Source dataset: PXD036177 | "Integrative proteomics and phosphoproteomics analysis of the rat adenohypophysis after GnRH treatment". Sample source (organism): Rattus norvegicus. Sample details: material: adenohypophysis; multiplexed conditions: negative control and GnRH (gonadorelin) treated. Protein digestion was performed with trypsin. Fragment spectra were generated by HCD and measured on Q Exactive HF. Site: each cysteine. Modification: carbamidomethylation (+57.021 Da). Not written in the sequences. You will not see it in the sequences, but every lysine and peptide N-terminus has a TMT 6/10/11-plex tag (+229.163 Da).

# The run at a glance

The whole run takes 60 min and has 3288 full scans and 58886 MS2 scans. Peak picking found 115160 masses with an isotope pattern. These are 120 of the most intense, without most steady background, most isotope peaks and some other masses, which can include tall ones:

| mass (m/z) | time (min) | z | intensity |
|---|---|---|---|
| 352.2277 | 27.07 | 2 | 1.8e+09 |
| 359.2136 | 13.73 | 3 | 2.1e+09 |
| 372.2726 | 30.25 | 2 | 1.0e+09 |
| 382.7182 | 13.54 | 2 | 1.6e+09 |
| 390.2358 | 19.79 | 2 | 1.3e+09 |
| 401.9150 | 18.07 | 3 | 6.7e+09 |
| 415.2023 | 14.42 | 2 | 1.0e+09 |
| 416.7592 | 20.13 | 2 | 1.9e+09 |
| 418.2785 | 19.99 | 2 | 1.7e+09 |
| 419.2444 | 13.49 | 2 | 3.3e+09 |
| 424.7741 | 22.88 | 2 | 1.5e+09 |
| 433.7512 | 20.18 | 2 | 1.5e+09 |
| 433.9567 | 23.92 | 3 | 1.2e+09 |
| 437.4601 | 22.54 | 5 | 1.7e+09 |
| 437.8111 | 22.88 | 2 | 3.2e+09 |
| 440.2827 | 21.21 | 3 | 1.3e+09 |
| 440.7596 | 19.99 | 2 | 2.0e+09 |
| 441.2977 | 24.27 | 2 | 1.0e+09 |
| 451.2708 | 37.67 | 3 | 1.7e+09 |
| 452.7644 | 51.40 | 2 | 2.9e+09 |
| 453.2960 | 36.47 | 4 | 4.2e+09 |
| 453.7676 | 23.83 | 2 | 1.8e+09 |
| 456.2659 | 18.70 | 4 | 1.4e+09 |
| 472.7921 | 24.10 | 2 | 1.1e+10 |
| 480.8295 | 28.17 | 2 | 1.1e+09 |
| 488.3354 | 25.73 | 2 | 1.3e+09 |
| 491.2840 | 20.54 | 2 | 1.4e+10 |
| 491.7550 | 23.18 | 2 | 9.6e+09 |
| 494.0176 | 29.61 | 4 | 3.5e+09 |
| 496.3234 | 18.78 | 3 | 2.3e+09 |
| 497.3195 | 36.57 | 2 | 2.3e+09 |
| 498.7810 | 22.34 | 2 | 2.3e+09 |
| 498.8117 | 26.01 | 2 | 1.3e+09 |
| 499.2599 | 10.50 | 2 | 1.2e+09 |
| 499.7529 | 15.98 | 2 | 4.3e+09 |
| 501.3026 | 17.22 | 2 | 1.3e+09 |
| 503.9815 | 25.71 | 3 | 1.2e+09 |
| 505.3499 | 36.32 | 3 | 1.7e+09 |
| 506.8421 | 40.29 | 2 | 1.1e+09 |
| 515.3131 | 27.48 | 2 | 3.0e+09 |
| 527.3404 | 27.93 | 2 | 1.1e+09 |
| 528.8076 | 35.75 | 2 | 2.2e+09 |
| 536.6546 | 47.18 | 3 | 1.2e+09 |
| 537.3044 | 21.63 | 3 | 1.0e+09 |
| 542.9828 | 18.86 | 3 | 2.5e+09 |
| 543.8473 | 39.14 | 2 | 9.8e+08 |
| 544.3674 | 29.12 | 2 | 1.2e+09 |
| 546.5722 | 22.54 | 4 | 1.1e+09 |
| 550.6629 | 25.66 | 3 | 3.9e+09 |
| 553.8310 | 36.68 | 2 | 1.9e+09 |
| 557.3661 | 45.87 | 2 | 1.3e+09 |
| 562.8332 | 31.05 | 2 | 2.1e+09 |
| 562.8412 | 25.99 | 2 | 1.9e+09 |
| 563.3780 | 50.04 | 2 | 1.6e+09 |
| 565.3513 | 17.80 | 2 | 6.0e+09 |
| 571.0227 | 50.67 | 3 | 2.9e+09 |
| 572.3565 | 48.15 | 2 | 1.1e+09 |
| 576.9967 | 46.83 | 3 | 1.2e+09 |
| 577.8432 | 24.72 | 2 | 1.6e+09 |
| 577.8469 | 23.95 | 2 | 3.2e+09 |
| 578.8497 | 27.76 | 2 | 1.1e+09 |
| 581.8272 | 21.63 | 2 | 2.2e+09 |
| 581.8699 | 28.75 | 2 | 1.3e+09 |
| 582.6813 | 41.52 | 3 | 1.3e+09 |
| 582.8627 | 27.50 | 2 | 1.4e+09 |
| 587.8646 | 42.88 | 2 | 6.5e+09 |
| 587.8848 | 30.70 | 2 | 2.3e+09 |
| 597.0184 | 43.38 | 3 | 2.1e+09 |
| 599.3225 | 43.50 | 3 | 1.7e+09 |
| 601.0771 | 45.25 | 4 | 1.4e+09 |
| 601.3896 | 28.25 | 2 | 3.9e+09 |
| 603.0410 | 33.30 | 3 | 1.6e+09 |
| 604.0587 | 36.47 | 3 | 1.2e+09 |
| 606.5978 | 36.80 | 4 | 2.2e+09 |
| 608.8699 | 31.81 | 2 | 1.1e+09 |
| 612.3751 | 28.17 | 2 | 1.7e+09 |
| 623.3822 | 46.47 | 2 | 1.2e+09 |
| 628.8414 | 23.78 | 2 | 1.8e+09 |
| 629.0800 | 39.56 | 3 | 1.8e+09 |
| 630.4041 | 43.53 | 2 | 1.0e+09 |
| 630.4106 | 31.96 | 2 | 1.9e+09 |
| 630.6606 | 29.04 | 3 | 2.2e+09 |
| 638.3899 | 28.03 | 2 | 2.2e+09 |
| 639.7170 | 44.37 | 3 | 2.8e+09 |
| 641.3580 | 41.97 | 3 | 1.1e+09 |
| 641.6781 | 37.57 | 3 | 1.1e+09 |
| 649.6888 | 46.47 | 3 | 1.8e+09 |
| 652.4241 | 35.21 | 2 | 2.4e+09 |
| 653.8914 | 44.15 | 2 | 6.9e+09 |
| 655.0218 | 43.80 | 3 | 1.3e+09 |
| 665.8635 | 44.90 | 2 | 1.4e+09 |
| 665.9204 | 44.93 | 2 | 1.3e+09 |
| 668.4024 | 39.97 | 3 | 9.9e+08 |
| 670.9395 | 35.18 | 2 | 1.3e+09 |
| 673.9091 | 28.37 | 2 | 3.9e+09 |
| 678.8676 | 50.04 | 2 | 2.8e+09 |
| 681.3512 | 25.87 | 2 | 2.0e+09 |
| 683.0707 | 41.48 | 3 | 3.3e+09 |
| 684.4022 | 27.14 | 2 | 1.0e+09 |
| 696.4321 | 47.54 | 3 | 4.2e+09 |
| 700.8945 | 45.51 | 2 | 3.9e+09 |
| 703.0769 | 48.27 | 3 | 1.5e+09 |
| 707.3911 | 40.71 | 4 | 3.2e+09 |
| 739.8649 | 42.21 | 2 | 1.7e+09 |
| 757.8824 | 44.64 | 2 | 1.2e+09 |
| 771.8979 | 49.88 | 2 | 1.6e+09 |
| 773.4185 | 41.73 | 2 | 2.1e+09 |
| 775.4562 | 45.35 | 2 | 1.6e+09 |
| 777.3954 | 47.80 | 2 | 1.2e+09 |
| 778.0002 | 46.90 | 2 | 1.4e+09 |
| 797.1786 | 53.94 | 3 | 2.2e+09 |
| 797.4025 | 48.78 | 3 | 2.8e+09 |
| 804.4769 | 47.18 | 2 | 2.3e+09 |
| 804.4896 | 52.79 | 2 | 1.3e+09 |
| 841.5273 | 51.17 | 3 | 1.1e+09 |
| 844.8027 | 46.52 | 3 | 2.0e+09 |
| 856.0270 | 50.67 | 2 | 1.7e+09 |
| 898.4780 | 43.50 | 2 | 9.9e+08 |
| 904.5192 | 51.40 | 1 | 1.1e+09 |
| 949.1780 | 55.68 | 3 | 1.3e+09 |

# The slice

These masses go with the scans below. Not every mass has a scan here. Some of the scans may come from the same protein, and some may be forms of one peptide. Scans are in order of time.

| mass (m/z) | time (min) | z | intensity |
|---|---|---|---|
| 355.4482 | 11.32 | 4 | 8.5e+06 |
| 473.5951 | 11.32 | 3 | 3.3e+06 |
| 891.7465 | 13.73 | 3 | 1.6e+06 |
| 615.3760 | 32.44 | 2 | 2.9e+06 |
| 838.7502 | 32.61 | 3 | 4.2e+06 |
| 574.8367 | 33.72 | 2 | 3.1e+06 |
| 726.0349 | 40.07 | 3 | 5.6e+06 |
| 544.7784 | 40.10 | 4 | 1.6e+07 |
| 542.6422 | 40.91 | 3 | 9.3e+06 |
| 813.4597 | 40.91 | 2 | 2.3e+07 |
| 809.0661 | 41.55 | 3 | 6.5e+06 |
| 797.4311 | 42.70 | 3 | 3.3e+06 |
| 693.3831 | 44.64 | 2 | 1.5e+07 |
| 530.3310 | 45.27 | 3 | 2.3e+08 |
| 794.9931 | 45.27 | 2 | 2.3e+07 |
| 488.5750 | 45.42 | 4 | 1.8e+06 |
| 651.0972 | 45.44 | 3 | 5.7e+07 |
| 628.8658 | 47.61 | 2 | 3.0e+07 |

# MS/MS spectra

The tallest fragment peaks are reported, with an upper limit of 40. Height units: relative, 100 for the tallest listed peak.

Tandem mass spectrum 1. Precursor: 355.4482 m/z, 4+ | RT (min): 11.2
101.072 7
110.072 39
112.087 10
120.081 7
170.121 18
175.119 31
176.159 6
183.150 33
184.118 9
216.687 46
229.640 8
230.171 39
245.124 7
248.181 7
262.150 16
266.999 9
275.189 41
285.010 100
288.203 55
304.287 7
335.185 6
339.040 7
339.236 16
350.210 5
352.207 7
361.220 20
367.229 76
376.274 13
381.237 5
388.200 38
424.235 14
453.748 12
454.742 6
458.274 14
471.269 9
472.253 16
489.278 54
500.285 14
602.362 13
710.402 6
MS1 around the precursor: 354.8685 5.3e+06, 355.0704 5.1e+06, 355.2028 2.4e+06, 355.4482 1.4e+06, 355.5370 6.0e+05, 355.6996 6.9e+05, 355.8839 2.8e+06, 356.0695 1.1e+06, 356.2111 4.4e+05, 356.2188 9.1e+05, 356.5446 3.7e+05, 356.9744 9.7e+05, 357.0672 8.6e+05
Candidate: HLETHNPVSR
How sure: 0.99
Other contenders: none found
Peak labels: 110.072 is immonium H, 112.087 is immonium R-NH3, 175.119 is y1, 184.118 is b1(2+), 229.640 is y4(2+), 230.171 is intact tag, 245.124 is y2-NH3, 262.150 is y2, 339.236 is a1, 361.220 is y3, 367.229 is b1, 424.235 is b5(2+), 458.274 is y4, 472.253 is b6-H2O(2+), 710.402 is b4

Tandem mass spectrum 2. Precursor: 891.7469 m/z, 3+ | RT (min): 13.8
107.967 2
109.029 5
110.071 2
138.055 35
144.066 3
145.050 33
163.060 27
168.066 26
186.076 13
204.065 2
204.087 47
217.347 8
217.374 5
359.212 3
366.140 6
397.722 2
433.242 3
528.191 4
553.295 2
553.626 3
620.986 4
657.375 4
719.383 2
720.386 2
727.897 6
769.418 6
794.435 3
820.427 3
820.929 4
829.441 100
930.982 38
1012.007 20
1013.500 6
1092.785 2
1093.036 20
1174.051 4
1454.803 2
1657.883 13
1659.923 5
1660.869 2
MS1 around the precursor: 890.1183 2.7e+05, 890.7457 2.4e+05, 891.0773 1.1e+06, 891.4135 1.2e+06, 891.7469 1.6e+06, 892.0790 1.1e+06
Candidate: EALNHAVN[Glycan:HexNAc2Hex5]TTR picked at isotope +2
How sure: 0.90
Other contenders: none found
Peak labels: 110.071 is immonium H, 138.055 is HexNAc fragment, 144.066 is HexNAc fragment, 168.066 is HexNAc-2H2O, 186.076 is HexNAc-H2O, 204.087 is HexNAc, 359.212 is b1, 366.140 is HexHexNAc, 397.722 is b5(2+), 433.242 is b6(2+), 528.191 is Hex2HexNAc, 553.295 is Y1(3+), 553.626 is Y1(3+) 13C, 620.986 is Y2(3+), 657.375 is b4, 727.897 is Y0(2+), 794.435 is b5, 829.441 is Y1(2+), 930.982 is Y2(2+), 1012.007 is Y3(2+), 1093.036 is Y4(2+), 1174.051 is Y5(2+), 1454.803 is Y0, 1657.883 is Y1

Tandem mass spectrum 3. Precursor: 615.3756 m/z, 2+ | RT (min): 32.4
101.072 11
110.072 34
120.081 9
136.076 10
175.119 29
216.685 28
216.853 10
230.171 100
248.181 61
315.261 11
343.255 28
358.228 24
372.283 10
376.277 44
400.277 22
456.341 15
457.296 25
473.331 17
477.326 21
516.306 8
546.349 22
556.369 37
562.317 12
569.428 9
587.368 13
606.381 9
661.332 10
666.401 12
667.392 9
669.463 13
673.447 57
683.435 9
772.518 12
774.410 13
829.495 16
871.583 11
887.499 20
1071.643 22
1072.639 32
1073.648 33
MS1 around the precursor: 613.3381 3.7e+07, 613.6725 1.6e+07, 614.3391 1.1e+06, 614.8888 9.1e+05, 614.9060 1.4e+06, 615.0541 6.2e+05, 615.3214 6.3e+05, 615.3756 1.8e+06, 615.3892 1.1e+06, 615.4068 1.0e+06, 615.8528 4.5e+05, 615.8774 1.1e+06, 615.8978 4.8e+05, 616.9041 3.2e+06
Candidate: LIISSPSQR
How sure: 0.99
Other contenders: none found
Peak labels: 101.072 is immonium Q, 175.119 is y1, 230.171 is intact tag, 315.261 is a1, 343.255 is b1, 456.341 is b2, 569.428 is b3, 606.381 is p-H2O(2+), 661.332 is y6, 774.410 is y7, 887.499 is y8

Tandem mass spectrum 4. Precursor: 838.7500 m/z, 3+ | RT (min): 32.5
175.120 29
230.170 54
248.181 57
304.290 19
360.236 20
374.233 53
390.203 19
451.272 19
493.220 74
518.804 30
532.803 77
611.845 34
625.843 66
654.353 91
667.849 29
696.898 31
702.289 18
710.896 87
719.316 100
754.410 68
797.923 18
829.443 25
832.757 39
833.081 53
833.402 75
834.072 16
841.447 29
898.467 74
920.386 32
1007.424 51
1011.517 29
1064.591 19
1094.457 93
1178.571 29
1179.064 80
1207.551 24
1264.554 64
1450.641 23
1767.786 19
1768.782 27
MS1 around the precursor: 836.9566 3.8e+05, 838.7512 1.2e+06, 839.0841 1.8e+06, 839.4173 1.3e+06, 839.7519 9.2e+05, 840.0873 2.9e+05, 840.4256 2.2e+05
Candidate: CKPGYWGLSSSNPEGCTR
How sure: 0.99
Other contenders: none found
Peak labels: 175.120 is y1, 230.170 is intact tag, 374.233 is b2(2+), 390.203 is b1, 451.272 is b4(2+), 493.220 is y4, 532.803 is b5(2+), 625.843 is b6(2+), 654.353 is b7(2+), 702.289 is y6-NH3, 710.896 is b8(2+), 719.316 is y6, 754.410 is b9(2+), 797.923 is b10(2+), 832.757 is p-H2O(3+), 833.081 is p-NH3(3+), 841.447 is b11(2+), 898.467 is b12(2+), 920.386 is y8, 1007.424 is y9, 1011.517 is b14(2+), 1064.591 is b5, 1094.457 is y10, 1207.551 is y11, 1264.554 is y12, 1450.641 is y13, 1767.786 is y16, 1768.782 is y16 13C

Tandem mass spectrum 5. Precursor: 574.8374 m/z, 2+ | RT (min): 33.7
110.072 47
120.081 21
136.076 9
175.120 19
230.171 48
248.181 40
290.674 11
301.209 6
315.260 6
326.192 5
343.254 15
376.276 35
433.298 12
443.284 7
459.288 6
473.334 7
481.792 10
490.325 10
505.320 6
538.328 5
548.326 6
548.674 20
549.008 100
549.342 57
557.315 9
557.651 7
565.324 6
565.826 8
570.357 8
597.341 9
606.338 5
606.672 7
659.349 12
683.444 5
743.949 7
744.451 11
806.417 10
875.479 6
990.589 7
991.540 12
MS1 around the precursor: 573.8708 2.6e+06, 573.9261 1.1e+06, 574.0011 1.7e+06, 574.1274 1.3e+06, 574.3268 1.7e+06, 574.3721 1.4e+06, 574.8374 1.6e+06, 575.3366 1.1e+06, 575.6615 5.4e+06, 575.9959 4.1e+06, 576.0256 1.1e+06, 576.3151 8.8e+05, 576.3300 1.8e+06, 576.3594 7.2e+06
Candidate: LFPSGGSVR
How sure: 0.99
Other contenders: none found
Peak labels: 120.081 is immonium F, 175.120 is y1, 230.171 is intact tag, 315.260 is a1, 343.254 is b1, 490.325 is b2, 565.826 is p-H2O(2+), 659.349 is y7, 806.417 is y8, 875.479 is b7

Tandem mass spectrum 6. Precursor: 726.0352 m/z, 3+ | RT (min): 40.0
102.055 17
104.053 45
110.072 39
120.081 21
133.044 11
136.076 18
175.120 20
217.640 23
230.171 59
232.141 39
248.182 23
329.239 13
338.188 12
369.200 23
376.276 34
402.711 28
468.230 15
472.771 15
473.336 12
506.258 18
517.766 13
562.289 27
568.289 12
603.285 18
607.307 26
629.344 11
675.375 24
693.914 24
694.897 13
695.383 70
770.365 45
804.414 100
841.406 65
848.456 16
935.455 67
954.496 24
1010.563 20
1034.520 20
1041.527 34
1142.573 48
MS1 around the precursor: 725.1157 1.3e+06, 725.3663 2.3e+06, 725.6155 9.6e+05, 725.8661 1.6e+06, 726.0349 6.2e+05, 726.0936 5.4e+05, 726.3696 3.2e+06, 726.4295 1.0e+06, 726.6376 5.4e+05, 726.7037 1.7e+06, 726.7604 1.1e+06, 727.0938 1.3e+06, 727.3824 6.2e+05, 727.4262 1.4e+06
Candidate: ATCIEMVTSLAYTHHGR
How sure: 0.99
Other contenders: none found
Peak labels: 102.055 is immonium E, 104.053 is immonium M, 110.072 is immonium H, 133.044 is immonium C(cam), 136.076 is immonium Y, 175.120 is y1, 230.171 is intact tag, 232.141 is y2, 369.200 is y3, 506.258 is y4, 562.289 is b3, 607.307 is y5, 675.375 is b4, 770.365 is y6, 804.414 is b5, 841.406 is y7, 935.455 is b6, 954.496 is y8, 1034.520 is b7, 1041.527 is y9, 1142.573 is y10

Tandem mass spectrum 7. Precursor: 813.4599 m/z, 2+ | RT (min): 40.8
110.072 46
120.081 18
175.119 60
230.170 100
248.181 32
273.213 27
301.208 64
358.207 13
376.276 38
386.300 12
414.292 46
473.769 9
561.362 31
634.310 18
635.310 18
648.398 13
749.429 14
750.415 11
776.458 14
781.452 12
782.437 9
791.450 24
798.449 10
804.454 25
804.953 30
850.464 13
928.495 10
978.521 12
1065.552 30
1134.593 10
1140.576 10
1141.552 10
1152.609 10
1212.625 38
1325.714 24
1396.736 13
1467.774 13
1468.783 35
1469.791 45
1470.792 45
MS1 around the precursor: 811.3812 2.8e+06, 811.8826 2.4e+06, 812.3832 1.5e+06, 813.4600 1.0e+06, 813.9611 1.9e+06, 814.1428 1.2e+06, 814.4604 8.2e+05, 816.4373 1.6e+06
Candidate: ALFSQTSSTVSLR
How sure: 0.99
Other contenders: none found
Peak labels: 120.081 is immonium F, 175.119 is y1, 230.170 is intact tag, 273.213 is a1, 301.208 is b1, 358.207 is y3-NH3, 386.300 is a2, 414.292 is b2, 561.362 is b3, 648.398 is b4, 749.429 is y7, 776.458 is b5, 804.454 is p-H2O(2+), 804.953 is p-NH3(2+), 850.464 is y8, 978.521 is y9, 1065.552 is y10, 1134.593 is b9-H2O, 1152.609 is b9, 1212.625 is y11, 1325.714 is y12

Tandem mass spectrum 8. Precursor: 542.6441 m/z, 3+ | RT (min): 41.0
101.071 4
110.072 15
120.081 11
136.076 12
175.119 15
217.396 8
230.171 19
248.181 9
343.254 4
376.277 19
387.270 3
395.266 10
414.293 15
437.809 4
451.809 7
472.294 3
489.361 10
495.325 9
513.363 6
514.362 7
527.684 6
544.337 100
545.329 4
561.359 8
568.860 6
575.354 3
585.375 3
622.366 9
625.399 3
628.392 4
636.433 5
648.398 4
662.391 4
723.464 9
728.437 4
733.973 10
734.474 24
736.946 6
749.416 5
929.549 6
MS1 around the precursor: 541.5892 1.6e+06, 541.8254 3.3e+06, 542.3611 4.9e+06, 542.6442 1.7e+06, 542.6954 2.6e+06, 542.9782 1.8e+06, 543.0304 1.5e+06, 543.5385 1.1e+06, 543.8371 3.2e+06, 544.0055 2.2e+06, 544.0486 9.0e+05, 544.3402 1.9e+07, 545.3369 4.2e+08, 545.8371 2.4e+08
The same neutral mass as scan 7, at another charge and at about the same time. The peaks in common include that scan's b2, b3, b4, y1 and y7.
Candidate: ALFSQTSSTVSLR
How sure: 0.99
Other contenders: none found
Peak labels: 101.071 is immonium Q, 120.081 is immonium F, 175.119 is y1, 230.171 is intact tag, 414.293 is b2, 561.359 is b3, 575.354 is y5, 648.398 is b4, 662.391 is y6, 749.416 is y7

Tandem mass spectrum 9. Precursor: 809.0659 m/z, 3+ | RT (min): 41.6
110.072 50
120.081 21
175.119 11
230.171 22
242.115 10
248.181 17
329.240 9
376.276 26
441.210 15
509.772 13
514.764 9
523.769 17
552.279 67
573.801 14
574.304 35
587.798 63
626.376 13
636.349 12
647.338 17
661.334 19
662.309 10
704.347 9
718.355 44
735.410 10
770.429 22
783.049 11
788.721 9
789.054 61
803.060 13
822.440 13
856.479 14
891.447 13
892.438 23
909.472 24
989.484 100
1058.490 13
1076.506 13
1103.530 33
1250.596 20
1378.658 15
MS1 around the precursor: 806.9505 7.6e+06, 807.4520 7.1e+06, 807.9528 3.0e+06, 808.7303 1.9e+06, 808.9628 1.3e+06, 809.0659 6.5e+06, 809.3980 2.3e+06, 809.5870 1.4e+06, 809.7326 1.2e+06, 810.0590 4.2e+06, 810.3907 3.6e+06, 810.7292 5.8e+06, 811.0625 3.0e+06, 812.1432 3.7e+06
Candidate: VFCVSSHGAFNPGSAACLASR picked at isotope +1
How sure: 0.99
Other contenders: none found
Peak labels: 110.072 is immonium H, 120.081 is immonium F, 175.119 is y1, 230.171 is intact tag, 242.115 is int(PGS), 329.240 is b1, 514.764 is b7-H2O(2+), 523.769 is b7(2+), 552.279 is b8(2+), 587.798 is b9(2+), 661.334 is b10(2+), 718.355 is b11(2+), 735.410 is b4, 803.060 is p-NH3(3+), 822.440 is b5, 892.438 is y9, 909.472 is b6, 989.484 is y10, 1250.596 is y12, 1378.658 is y14

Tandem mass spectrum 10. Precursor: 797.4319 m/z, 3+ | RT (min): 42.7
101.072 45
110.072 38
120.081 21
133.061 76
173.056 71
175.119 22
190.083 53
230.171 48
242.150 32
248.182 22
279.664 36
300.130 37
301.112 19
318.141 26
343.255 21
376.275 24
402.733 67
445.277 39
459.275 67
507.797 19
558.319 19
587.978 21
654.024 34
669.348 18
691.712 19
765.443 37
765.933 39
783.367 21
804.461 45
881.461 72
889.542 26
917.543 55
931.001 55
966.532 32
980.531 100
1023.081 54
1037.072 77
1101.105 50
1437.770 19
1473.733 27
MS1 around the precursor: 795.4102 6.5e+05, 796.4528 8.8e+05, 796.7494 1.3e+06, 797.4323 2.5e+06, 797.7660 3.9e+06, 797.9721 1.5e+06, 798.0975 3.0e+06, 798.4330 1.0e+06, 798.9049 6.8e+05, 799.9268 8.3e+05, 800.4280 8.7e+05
Candidate: RGDVFIPYESRPDVVLQGN
How sure: 0.99
Other contenders: none found
Peak labels: 101.072 is immonium Q, 120.081 is immonium F, 133.061 is y1, 173.056 is y2-NH3, 190.083 is y2, 230.171 is intact tag, 242.150 is int(LQ), 279.664 is b3(2+), 300.130 is y3-H2O, 301.112 is y3-NH3, 318.141 is y3, 402.733 is b5(2+), 459.275 is b6(2+), 507.797 is b7(2+), 558.319 is b3, 804.461 is b5, 881.461 is b13(2+), 889.542 is a6, 917.543 is b6, 931.001 is b14(2+), 980.531 is b15(2+), 1037.072 is b16(2+), 1101.105 is b17(2+), 1473.733 is y13

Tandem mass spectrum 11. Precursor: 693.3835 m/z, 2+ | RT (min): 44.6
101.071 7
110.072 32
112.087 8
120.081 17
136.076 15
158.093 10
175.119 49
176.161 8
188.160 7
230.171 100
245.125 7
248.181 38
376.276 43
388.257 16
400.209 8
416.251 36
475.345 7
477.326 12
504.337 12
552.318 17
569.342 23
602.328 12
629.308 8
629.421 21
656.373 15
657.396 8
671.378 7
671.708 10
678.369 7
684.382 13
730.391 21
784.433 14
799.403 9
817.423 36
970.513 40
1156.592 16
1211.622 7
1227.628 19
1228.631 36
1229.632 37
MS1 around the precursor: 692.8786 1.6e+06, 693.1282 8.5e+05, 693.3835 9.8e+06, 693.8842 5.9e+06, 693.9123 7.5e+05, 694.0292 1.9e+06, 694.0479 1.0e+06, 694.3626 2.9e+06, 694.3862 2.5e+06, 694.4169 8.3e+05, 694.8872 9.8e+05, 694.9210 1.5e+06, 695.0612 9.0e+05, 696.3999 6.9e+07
Candidate: WWQSPPLSR
How sure: 0.99
Other contenders: none found
Peak labels: 101.071 is immonium Q, 112.087 is immonium R-NH3, 158.093 is y1-NH3, 175.119 is y1, 230.171 is intact tag, 245.125 is y2-NH3, 388.257 is a1, 416.251 is b1, 552.318 is y5-NH3, 569.342 is y5, 602.328 is b2, 656.373 is y6, 684.382 is p-H2O(2+), 730.391 is b3, 784.433 is y7, 817.423 is b4, 970.513 is y8

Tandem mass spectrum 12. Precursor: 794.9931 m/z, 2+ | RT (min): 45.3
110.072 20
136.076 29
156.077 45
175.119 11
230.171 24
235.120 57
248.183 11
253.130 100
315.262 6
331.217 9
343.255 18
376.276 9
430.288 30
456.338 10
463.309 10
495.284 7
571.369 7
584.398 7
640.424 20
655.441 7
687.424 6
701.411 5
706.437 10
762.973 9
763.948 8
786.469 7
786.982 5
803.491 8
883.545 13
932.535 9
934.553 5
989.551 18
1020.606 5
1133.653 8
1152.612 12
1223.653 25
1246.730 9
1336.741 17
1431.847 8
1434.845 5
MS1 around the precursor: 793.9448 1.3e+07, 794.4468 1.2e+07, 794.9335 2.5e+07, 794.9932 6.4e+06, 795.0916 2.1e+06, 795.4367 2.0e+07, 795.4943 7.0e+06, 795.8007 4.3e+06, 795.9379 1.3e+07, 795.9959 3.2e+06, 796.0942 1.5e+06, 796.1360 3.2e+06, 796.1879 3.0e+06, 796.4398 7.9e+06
Candidate: LLQAVEPIHLAR
How sure: 0.99
Other contenders: none found
Peak labels: 110.072 is immonium H, 175.119 is y1, 230.171 is intact tag, 315.262 is a1, 343.255 is b1, 456.338 is b2, 584.398 is b3, 655.441 is b4, 706.437 is y6, 786.469 is p-NH3(2+), 883.545 is b6, 934.553 is y8, 1133.653 is y10, 1246.730 is y11

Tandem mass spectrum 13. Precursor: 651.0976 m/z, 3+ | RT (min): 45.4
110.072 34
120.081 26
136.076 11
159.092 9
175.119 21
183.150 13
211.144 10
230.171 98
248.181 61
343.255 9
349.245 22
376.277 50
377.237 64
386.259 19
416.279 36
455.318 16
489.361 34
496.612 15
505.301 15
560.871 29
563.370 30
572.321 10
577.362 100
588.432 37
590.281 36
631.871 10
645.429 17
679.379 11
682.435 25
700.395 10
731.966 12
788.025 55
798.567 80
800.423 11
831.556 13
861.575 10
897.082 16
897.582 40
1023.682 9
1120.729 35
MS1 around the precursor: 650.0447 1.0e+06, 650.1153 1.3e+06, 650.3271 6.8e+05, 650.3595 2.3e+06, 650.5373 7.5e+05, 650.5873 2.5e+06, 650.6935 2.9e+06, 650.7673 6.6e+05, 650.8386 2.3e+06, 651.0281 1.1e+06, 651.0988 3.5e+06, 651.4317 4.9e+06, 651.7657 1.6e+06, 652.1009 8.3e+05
Candidate: FPKPPQPIVLK
How sure: 0.99
Other contenders: none found
Peak labels: 120.081 is immonium F, 183.150 is int(PI-CO), 211.144 is int(PI), 230.171 is intact tag, 349.245 is a1, 376.277 is y1, 377.237 is b1, 416.279 is b3(2+), 455.318 is int(PK), 489.361 is y2, 560.871 is y8(2+), 577.362 is b6(2+), 588.432 is y3, 645.429 is p-NH3(3+), 682.435 is b8(2+), 731.966 is b9(2+), 788.025 is y10(2+), 798.567 is y5, 831.556 is b3, 1023.682 is y7, 1120.729 is y8

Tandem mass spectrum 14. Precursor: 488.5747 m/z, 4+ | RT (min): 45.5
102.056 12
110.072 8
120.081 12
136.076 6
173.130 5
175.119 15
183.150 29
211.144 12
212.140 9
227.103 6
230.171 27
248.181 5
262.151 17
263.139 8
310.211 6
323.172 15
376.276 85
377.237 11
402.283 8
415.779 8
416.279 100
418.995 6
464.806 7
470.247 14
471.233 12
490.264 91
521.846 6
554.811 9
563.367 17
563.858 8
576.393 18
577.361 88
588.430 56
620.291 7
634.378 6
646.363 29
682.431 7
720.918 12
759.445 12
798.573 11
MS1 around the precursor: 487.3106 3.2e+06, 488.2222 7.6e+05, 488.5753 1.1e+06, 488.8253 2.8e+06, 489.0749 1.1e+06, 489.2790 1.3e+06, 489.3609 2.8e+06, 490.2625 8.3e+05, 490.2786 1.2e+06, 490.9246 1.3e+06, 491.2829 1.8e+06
Same neutral mass as scan 13, in a different charge state and at about the same time. The peaks in common include that scan's b1, b3(2+), b6(2+), b8(2+), y1, y3 and y5.
Candidate: FPKPPQPIVLK
How sure: 0.99
Other contenders: none found
Peak labels: 120.081 is immonium F, 183.150 is int(PI-CO), 211.144 is int(PI), 230.171 is intact tag, 310.211 is int(PIV), 323.172 is int(PPQ), 376.276 is y1, 377.237 is b1, 416.279 is b3(2+), 464.806 is b4(2+), 577.361 is b6(2+), 588.430 is y3, 682.431 is b8(2+), 798.573 is y5

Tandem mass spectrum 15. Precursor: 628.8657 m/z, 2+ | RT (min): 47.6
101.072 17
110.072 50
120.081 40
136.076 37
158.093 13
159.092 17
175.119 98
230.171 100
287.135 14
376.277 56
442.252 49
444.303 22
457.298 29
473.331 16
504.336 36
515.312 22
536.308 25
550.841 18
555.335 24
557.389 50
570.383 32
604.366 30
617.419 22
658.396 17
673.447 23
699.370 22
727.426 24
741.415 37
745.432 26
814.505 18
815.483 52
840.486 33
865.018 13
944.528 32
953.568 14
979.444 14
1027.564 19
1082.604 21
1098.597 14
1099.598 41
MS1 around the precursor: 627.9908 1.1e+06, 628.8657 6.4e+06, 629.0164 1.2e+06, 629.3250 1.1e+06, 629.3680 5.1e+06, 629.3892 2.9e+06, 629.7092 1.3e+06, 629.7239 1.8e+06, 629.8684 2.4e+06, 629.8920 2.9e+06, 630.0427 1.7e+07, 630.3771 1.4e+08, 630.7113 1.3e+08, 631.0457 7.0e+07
Candidate: PDLWVLER
How sure: 0.99
Other contenders: none found
Peak labels: 158.093 is y1-NH3, 159.092 is immonium W, 175.119 is y1, 230.171 is intact tag, 287.135 is y2-NH3, 442.252 is b2, 555.335 is b3, 741.415 is b4, 815.483 is y6, 840.486 is b5, 953.568 is b6, 1082.604 is b7

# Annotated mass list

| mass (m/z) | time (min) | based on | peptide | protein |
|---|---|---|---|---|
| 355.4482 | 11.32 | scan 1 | HLETHNPVSR | Lama5 |
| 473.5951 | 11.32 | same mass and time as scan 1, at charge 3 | HLETHNPVSR | Lama5 |
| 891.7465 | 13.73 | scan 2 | EALNHAVN[Glycan:HexNAc2Hex5]TTR picked at isotope +2 | Lama5 |
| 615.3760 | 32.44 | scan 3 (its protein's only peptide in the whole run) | LIISSPSQR | Nsd3 (rests on one peptide) |
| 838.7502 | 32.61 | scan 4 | CKPGYWGLSSSNPEGCTR | Lama5 |
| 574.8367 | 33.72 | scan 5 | LFPSGGSVR | Lama5 |
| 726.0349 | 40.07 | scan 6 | ATCIEMVTSLAYTHHGR | Psmd5 |
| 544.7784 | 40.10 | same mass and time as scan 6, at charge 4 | ATCIEMVTSLAYTHHGR | Psmd5 |
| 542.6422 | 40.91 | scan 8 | ALFSQTSSTVSLR | Lama5 |
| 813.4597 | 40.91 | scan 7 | ALFSQTSSTVSLR | Lama5 |
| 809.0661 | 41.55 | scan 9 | VFCVSSHGAFNPGSAACLASR picked at isotope +1 | Lama5 |
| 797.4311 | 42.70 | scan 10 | RGDVFIPYESRPDVVLQGN | Lama5 |
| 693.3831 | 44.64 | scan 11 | WWQSPPLSR | Lama5 |
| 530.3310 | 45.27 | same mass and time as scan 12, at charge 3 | LLQAVEPIHLAR | Psmd5 |
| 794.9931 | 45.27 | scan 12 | LLQAVEPIHLAR | Psmd5 |
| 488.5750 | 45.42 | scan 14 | FPKPPQPIVLK | Lama5 |
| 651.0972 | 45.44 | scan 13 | FPKPPQPIVLK | Lama5 |
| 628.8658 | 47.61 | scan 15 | PDLWVLER | Lama5 |

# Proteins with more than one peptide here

- Scans 1, 2, 4, 5, 7, 8, 9, 10, 11, 13, 14 and 15: 10 peptides of Laminin subunit alpha-5 (Lama5, F1MAN8). These scans cover residues 131-139, 171-178, 763-780, 1208-1239, 1722-1740, 1771-1780, 1797-1809, 2384-2394 and 3080-3088 of its 3713 residues.
- Scans 6 and 12: 2 peptides of 26S proteasome non-ATPase regulatory subunit 5 (Psmd5, G3V8G2). These scans cover residues 71-82 and 225-241 of its 504 residues.